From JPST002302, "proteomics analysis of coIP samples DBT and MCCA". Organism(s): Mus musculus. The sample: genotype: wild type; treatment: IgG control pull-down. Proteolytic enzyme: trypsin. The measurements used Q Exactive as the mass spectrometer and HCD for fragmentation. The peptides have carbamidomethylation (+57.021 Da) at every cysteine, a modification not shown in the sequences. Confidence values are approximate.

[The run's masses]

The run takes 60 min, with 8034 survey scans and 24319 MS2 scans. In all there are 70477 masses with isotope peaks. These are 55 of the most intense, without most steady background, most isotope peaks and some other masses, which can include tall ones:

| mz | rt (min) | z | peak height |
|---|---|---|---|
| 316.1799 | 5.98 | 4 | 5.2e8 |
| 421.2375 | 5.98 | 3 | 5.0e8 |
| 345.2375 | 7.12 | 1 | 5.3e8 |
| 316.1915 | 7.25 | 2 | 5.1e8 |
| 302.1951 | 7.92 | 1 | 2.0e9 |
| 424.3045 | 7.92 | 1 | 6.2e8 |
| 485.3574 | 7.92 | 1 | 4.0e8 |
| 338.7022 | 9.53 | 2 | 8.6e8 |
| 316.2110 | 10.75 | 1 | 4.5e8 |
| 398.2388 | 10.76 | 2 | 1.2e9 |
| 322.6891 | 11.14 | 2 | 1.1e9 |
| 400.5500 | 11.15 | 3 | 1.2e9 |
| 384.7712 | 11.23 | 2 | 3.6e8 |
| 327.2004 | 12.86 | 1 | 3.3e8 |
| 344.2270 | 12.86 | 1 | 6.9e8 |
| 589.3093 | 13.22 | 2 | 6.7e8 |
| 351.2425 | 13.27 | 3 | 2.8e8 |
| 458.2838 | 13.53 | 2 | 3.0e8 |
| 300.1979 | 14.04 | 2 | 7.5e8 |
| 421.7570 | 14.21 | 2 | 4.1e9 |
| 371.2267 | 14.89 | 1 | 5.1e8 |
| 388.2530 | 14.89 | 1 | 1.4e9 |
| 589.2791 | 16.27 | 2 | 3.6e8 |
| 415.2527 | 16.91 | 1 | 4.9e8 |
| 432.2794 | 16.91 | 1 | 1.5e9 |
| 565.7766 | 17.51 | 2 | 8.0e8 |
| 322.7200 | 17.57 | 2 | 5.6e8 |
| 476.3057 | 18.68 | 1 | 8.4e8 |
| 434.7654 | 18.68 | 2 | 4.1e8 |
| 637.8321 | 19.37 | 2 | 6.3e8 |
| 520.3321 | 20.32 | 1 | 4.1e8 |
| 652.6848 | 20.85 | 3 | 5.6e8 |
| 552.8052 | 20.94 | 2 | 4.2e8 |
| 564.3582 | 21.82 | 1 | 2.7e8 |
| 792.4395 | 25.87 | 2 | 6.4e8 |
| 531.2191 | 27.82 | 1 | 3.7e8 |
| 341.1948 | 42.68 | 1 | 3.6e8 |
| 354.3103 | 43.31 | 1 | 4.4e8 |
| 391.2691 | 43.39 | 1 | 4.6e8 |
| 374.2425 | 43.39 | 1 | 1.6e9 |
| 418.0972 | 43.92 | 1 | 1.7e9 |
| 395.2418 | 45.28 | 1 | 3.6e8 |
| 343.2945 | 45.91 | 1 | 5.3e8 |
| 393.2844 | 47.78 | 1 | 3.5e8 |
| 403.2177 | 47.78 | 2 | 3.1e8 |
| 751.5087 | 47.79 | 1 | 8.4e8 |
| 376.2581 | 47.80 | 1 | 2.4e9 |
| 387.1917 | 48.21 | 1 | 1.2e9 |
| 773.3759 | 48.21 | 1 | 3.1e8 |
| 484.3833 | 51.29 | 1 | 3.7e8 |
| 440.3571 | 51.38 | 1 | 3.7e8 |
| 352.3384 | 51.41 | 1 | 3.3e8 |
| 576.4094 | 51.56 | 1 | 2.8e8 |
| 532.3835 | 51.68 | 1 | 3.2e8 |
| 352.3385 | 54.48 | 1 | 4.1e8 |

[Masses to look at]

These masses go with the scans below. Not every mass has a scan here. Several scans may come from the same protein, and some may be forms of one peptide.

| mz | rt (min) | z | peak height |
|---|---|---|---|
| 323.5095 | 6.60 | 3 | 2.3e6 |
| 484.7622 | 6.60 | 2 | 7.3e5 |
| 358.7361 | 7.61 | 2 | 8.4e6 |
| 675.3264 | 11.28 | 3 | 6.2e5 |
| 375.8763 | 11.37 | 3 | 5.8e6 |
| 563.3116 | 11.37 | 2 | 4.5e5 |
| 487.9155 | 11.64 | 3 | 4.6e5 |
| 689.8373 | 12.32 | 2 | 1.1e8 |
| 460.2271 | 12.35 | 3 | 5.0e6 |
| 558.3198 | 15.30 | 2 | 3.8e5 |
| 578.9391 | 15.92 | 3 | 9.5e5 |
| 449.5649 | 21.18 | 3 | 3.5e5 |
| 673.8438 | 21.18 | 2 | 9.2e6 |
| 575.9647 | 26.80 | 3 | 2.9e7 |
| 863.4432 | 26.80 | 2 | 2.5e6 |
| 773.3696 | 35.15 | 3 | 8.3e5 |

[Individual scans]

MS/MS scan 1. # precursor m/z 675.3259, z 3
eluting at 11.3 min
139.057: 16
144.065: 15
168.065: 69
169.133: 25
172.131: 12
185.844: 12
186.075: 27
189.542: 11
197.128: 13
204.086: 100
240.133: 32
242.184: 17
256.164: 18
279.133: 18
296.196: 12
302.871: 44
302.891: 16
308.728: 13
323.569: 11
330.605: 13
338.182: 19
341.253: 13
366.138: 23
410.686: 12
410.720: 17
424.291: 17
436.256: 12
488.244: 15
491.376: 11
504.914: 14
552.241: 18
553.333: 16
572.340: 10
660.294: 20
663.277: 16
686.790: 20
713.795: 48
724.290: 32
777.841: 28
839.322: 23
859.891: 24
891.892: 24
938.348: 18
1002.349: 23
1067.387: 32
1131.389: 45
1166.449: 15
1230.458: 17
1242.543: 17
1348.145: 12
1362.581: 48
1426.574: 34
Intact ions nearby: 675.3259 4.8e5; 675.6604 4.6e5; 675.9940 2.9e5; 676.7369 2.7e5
Rank 1: IKVEKPVVEM[Dioxidation]DGDEM[Oxidation]TR (90%)
Annotated peaks:
* 1362.581 = y12-CH4SO
* 713.795 = y12^2
* 1131.389 = y9
* 1426.574 = y12
* 724.290 = y6
* 1067.387 = y9-CH4SO
* 777.841 = y13^2
* 891.892 = y15^2
* 859.891 = y15-CH4SO^2
* 1002.349 = y8
* 839.322 = y7
* 660.294 = y6-CH4SO
* 552.241 = y4
* 938.348 = y8-CH4SO
* 424.291 = int. KPVV
* 242.184 = b2
* 1230.458 = y10
* 488.244 = y4-CH4SO
* 341.253 = b3
* 296.196 = int. PVV

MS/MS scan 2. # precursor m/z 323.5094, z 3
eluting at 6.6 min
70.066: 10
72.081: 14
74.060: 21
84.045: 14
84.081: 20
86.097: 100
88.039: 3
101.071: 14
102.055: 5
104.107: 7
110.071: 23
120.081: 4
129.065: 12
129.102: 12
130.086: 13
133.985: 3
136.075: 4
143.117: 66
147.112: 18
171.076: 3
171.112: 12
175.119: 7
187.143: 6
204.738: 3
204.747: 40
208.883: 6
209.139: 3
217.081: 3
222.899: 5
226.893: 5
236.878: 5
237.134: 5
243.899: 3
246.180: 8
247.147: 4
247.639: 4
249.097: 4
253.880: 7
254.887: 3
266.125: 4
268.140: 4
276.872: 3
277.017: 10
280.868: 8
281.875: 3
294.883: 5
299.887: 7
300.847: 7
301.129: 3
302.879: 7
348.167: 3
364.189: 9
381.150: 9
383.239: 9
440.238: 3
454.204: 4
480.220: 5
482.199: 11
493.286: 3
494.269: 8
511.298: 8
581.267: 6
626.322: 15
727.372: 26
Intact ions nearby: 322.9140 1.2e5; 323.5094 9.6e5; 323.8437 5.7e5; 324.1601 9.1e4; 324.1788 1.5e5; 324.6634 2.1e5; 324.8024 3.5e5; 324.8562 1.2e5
Rank 1: AGLTDQHVK (99%)
Annotated peaks:
* 86.097 = imm(L/I)
* 143.117 = int. GL-CO
* 727.372 = y6
* 110.071 = imm(H)
* 74.060 = y1^2
* 84.081 = imm(K-NH3)
* 147.112 = y1
* 626.322 = y5
* 72.081 = imm(V)
* 101.071 = a2
* 84.045 = imm(Q-NH3)
* 130.086 = y1-NH3
* 129.102 = y1-H2O
* 129.065 = b2
* 171.112 = int. GL
* 482.199 = int. TDQH
* 364.189 = y6^2
* 381.150 = int. DQH
* 383.239 = y3
* 494.269 = y4-NH3
* 511.298 = y4
* 246.180 = y2
* 237.134 = int. HV
* 480.220 = int. DQHV
* 247.639 = y4-NH3^2
* 266.125 = int. QH
* 209.139 = int. HV-CO
* 88.039 = imm(D)
* 217.081 = int. TD
* 440.238 = y8-H2O^2
* 493.286 = y4-H2O

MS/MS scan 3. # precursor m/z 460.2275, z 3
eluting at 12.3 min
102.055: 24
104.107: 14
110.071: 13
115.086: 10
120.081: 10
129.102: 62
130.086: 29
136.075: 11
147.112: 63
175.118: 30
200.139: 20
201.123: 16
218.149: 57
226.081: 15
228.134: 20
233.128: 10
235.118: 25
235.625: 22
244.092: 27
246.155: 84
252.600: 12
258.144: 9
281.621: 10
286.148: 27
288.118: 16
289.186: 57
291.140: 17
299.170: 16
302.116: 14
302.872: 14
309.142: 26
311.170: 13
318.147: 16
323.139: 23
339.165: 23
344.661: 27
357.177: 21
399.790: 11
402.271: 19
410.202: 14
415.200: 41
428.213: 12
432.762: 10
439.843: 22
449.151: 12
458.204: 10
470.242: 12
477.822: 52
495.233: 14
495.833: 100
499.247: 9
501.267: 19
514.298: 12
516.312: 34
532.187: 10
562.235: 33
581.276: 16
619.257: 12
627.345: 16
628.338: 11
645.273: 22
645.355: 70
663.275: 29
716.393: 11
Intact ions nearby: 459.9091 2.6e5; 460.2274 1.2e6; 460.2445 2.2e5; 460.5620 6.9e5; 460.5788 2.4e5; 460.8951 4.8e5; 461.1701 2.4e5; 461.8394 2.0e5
Rank 1: LPM[Oxidation]GM[Oxidation]TAENLAAK (99%)
Annotated peaks:
* 645.355 = y6
* 147.112 = y1
* 129.102 = y1-H2O
* 289.186 = y3
* 218.149 = y2
* 415.200 = b4
* 516.312 = y5
* 562.235 = b5
* 130.086 = y1-NH3
* 102.055 = imm(E)
* 339.165 = int. ENL-H2O
* 645.273 = b6-H2O
* 357.177 = int. ENL
* 200.139 = y2-H2O
* 402.271 = y4
* 299.170 = int. NLA
* 627.345 = y6-H2O
* 201.123 = y2-NH3
* 302.116 = int. PM[Oxidation]G
* 449.151 = int. PM[Oxidation]GM[Oxidation]
* 428.213 = int. AENL
* 716.393 = y7

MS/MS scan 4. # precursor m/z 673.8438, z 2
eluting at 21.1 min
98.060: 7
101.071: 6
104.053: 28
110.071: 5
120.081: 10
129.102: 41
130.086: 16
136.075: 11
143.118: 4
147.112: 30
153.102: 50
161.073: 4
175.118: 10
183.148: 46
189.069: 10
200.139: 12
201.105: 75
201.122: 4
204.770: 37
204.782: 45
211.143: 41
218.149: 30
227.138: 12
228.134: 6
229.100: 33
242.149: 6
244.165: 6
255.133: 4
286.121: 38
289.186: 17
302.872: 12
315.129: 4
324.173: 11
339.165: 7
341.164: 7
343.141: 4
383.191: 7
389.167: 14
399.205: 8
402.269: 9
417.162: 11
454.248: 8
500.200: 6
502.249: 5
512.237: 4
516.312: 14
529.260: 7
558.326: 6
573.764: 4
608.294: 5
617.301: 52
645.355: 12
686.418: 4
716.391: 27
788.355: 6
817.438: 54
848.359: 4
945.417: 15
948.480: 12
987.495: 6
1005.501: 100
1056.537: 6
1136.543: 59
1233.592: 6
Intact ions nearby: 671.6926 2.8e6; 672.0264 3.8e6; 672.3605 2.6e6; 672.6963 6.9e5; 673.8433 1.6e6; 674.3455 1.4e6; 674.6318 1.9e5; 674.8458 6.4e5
Against scan 3, the neutral mass is about 31.99 Da lighter. The peaks in common include that scan's y1, y2, y3, y4, y5, y6 and y7.
Rank 1: LPMGMTAENLAAK (99%)
Annotated peaks:
* 1005.501 = y10
* 201.105 = int. PM-CO
* 1136.543 = y11
* 817.438 = y8
* 617.301 = y12^2
* 183.148 = a2
* 129.102 = y1-H2O
* 211.143 = b2
* 286.121 = int. PMG
* 229.100 = int. PM
* 147.112 = y1
* 218.149 = y2
* 104.053 = imm(M)
* 716.391 = y7
* 289.186 = y3
* 130.086 = y1-NH3
* 945.417 = b9
* 516.312 = y5
* 948.480 = y9
* 645.355 = y6
* 200.139 = y2-H2O
* 417.162 = int. PMGM
* 324.173 = b3-H2O
* 189.069 = int. MG
* 402.269 = y4
* 399.205 = b4
* 1233.592 = y12
* 987.495 = y10-H2O
* 228.134 = int. NL
* 608.294 = y12-H2O^2
* 315.129 = int. AEN
* 512.237 = b5-H2O
* 201.122 = y2-NH3
* 161.073 = int. MG-CO

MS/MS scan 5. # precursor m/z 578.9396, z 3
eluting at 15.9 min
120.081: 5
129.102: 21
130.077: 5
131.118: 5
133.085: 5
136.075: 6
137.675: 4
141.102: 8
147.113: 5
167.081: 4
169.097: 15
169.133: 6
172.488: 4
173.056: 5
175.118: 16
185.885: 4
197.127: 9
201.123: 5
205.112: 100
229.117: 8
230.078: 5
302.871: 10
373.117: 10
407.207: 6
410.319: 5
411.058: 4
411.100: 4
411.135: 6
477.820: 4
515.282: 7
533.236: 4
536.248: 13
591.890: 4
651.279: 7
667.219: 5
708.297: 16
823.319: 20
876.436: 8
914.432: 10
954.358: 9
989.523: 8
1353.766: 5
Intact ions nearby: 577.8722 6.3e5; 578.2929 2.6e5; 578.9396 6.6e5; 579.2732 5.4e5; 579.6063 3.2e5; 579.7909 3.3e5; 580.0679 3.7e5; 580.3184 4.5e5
Rank 1: VEKPVVEMDGDEMTR (99%)
Annotated peaks:
* 823.319 = y7
* 175.118 = y1
* 708.297 = y6
* 536.248 = y4
* 954.358 = y8
* 229.117 = b2
* 651.279 = y5
* 407.207 = y3
* 201.123 = a2

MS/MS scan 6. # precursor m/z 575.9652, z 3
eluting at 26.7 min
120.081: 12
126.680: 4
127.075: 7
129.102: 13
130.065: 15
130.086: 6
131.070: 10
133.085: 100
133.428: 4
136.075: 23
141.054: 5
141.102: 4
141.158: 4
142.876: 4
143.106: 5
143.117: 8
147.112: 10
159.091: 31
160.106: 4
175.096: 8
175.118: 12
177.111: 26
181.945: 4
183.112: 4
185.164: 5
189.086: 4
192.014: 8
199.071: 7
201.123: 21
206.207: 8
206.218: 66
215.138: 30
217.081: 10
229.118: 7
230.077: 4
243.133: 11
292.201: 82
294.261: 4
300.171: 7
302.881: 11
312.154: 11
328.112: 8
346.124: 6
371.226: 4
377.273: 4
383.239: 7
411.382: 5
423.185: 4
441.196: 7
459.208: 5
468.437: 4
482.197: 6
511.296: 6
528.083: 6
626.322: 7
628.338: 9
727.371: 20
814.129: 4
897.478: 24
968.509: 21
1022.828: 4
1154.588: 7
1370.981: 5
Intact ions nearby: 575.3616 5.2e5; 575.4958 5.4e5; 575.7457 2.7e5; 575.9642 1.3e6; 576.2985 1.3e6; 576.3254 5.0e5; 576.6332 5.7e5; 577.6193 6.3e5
Relative to scan 2, the neutral mass is about 757.37 Da heavier. The peaks in common include that scan's y1, y3, y4, y5 and y6.
Rank 1: LEDTLWAGLTDQHVK (99%)
Annotated peaks:
* 159.091 = imm(W)
* 215.138 = a2
* 897.478 = y8
* 968.509 = y9
* 727.371 = y6
* 129.102 = y1-H2O
* 243.133 = b2
* 147.112 = y1
* 328.112 = int. EDT-H2O
* 1154.588 = y10
* 441.196 = b4-H2O
* 383.239 = y3
* 626.322 = y5
* 482.197 = int. TDQH
* 346.124 = int. EDT
* 511.296 = y4
* 130.086 = y1-NH3
* 459.208 = b4

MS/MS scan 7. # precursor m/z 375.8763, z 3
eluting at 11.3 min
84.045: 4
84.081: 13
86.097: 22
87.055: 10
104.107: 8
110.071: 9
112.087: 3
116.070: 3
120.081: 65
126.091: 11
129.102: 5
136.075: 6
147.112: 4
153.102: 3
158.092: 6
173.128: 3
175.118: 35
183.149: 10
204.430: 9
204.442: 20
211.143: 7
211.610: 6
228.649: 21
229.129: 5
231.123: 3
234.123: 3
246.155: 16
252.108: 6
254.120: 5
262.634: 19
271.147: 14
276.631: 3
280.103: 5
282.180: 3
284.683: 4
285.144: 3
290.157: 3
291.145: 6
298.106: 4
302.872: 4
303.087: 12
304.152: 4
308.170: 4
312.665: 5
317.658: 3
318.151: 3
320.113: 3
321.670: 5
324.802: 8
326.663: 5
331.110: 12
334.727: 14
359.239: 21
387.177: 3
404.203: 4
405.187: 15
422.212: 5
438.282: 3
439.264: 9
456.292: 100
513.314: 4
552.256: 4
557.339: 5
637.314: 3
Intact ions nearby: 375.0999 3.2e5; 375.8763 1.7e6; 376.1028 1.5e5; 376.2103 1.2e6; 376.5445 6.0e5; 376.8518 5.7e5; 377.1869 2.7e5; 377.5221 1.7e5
Rank 1: [Acetyl]-KHNFTPLAR (90%) / K[Acetyl]HNFTPLAR (10%)
These differ only in where the modification sits.
Annotated peaks under the best match:
* 456.292 = y4
* 120.081 = imm(F)
* 175.118 = y1
* 86.097 = imm(L/I)
* 359.239 = y3
* 228.649 = y4^2
* 246.155 = y2
* 405.187 = b3-NH3
* 84.081 = imm(K-NH3)
* 183.149 = int. PL-CO
* 87.055 = imm(N)
* 110.071 = imm(H)
* 439.264 = y4-NH3
* 211.143 = int. PL
* 252.108 = int. HN
* 158.092 = y1-NH3
* 211.610 = b3^2
* 291.145 = b2-NH3
* 422.212 = b3
* 229.129 = y2-NH3
* 326.663 = b5-H2O^2
* 557.339 = y5
* 552.256 = b4-NH3
* 404.203 = b3-H2O
* 308.170 = b2
* 282.180 = int. PLA
* 285.144 = b4^2
* 112.087 = imm(R-NH3)
* 290.157 = b2-H2O
* 276.631 = b4-NH3^2
* 438.282 = y4-H2O

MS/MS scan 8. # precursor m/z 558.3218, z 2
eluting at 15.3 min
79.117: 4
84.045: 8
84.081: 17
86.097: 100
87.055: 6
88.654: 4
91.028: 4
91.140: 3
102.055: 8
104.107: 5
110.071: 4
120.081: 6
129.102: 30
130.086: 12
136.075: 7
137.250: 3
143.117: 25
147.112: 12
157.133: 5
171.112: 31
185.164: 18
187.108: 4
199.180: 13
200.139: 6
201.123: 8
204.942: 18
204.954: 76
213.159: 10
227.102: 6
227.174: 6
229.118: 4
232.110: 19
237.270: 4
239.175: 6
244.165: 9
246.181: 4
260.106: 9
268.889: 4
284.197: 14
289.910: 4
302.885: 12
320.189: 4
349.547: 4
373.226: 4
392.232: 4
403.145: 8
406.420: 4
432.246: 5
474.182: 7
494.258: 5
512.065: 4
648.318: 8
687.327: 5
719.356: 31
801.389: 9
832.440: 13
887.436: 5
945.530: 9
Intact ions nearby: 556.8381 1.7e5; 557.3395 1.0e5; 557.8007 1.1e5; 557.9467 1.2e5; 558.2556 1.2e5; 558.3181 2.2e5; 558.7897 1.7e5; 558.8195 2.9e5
Rank 1: AVIIASEDAVK (90%)
Annotated peaks:
* 86.097 = imm(L/I)
* 719.356 = y7
* 171.112 = b2
* 129.102 = y1-H2O
* 143.117 = a2
* 84.081 = imm(K-NH3)
* 284.197 = b3
* 832.440 = y8
* 147.112 = y1
* 130.086 = y1-NH3
* 945.530 = y9
* 403.145 = int. ASED
* 648.318 = y6
* 102.055 = imm(E)
* 84.045 = imm(E-H2O)
* 432.246 = y4
* 246.181 = y2

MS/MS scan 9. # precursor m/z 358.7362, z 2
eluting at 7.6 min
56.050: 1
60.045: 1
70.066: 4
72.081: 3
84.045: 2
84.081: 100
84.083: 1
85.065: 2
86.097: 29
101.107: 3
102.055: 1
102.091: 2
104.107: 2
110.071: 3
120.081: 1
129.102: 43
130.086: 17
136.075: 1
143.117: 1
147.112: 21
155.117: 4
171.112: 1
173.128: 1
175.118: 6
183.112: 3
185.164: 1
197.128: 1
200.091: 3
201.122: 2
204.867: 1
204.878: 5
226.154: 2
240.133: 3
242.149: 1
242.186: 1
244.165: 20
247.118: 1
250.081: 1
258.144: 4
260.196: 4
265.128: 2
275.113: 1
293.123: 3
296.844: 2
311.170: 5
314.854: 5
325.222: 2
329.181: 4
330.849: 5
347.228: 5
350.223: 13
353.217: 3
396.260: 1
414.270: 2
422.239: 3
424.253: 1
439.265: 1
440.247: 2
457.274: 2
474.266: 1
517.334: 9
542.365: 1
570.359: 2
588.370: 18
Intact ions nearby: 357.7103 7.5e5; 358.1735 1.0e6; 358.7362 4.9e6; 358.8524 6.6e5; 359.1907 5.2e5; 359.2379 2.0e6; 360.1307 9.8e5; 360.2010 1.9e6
Rank 1: KAGLSLK (99%)
Annotated peaks:
* 84.081 = imm(K-NH3)
* 129.102 = y1-H2O
* 86.097 = imm(L/I)
* 147.112 = y1
* 588.370 = y6
* 130.086 = y1-NH3
* 350.223 = prec-NH3^2
* 517.334 = y5
* 347.228 = y3
* 260.196 = y2
* 329.181 = int. AGLS
* 258.144 = int. GLS
* 240.133 = b3-NH3
* 101.107 = a1
* 353.217 = b4-NH3
* 183.112 = b2-NH3
* 457.274 = b5
* 570.359 = b6
* 440.247 = b5-NH3
* 242.149 = int. AGL
* 242.186 = y2-H2O
* 542.365 = a6
* 439.265 = b5-H2O
* 60.045 = imm(S)

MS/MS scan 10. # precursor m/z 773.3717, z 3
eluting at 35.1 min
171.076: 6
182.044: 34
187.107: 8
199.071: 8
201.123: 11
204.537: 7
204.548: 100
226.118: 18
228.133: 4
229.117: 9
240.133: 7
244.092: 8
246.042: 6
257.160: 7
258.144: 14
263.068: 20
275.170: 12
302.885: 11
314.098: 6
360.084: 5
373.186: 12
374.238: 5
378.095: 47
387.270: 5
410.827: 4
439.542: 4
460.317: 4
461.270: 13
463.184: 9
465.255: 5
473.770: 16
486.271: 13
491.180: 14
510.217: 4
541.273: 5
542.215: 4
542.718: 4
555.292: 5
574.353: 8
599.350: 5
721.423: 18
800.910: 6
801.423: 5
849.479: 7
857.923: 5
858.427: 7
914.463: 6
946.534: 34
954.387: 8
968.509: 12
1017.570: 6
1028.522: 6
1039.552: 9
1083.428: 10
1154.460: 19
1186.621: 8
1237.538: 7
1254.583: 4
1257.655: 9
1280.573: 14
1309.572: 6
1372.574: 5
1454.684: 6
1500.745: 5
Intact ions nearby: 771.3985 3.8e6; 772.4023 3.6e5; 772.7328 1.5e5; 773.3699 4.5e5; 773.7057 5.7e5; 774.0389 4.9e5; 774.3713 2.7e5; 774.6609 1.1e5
Rank 1: DM[Oxidation]DLIDVNEAFAPQFLSVQK + a sodium ion in place of a proton (+21.982 Da) (site open) (90%)
Annotated peaks:
* 378.095 = b3
* 946.534 = y8
* 263.068 = b2
* 1154.460 = b10
* 721.423 = y6
* 473.770 = y8^2
* 258.144 = y2-NH3
* 491.180 = b4
* 461.270 = y4
* 486.271 = int. PQFL
* 275.170 = y2
* 373.186 = int. PQF
* 1083.428 = b9
* 463.184 = a4
* 574.353 = y5
* 199.071 = b2-CH4SO
* 849.479 = y7
* 858.427 = y15^2 M+1
* 257.160 = y2-H2O
* 1237.538 = b11-CH4SO
* 914.463 = y16^2
* 314.098 = b3-CH4SO
* 1028.522 = y18^2
* 1017.570 = y9
* 1372.574 = b12
* 360.084 = b3-H2O
* 857.923 = y15^2
* 374.238 = y3
* 465.255 = y8-NH3^2
* 1500.745 = y13

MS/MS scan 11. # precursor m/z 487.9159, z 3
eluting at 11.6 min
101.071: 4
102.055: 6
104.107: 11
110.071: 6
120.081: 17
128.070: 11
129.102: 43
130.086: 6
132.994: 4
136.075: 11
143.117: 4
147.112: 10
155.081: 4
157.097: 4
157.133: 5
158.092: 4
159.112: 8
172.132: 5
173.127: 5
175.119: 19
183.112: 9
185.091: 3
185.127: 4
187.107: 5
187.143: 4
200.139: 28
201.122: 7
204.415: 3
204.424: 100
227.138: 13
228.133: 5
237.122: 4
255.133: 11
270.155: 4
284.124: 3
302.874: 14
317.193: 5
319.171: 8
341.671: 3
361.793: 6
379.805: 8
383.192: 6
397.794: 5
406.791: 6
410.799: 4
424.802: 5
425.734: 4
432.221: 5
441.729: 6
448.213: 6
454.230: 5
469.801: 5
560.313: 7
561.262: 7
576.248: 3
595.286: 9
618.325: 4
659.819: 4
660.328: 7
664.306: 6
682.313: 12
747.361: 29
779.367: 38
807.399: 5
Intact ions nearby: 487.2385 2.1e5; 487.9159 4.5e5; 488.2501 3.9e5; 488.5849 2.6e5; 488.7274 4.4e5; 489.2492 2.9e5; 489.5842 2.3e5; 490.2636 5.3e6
Rank 1: [Delta:H(2)C(2)]-VEQATKPSFESGR (90%)
Annotated peaks:
* 779.367 = y7
* 175.119 = y1
* 120.081 = imm(F)
* 227.138 = a2
* 682.313 = y6
* 255.133 = b2
* 595.286 = y5
* 319.171 = y3
* 383.192 = b3
* 102.055 = imm(E)
* 664.306 = y6-H2O
* 448.213 = y4
* 454.230 = b4
* 237.122 = b2-H2O
* 101.071 = imm(Q)
* 659.819 = y12-H2O^2
* 158.092 = y1-NH3

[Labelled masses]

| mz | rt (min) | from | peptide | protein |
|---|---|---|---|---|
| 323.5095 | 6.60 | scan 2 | AGLTDQHVK | Acaa2 |
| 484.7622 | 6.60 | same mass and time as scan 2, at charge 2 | AGLTDQHVK | Acaa2 |
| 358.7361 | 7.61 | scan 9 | KAGLSLK | Acaa2 |
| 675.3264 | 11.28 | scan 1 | IKVEKPVVEM[Dioxidation]DGDEM[Oxidation]TR | Idh2 |
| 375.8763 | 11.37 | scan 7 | [Acetyl]-KHNFTPLAR (site uncertain) | Acaa2 |
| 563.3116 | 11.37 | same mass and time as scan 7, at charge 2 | [Acetyl]-KHNFTPLAR (site uncertain) | Acaa2 |
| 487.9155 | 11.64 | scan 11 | [Delta:H(2)C(2)]-VEQATKPSFESGR | Rbmxl1 (or a close relative) |
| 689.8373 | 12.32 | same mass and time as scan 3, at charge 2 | LPM[Oxidation]GM[Oxidation]TAENLAAK | Acaa2 |
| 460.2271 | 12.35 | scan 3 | LPM[Oxidation]GM[Oxidation]TAENLAAK | Acaa2 |
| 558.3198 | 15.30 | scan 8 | AVIIASEDAVK | Acaa2 |
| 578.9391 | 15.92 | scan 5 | VEKPVVEMDGDEMTR | Idh2 |
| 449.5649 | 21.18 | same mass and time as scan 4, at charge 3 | LPMGMTAENLAAK | Acaa2 |
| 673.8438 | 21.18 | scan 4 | LPMGMTAENLAAK | Acaa2 |
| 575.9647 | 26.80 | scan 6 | LEDTLWAGLTDQHVK | Acaa2 |
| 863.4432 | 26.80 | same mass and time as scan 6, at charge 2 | LEDTLWAGLTDQHVK | Acaa2 |
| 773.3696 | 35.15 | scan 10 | DM[Oxidation]DLIDVNEAFAPQFLSVQK plus a sodium ion in place of a proton (+21.982 Da), site not determined | Acaa2 |

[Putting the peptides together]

- Scans 1 and 5: 2 peptides of Isocitrate dehydrogenase [NADP], mitochondrial (Idh2, P54071). These scans cover residues 44-60 of its 452 residues.
- Scans 2, 3, 4, 6, 7, 8, 9 and 10: 7 peptides of 3-ketoacyl-CoA thiolase, mitochondrial (Acaa2, Q8BWT1). These scans cover residues 144-171, 259-278 and 306-332 of its 397 residues.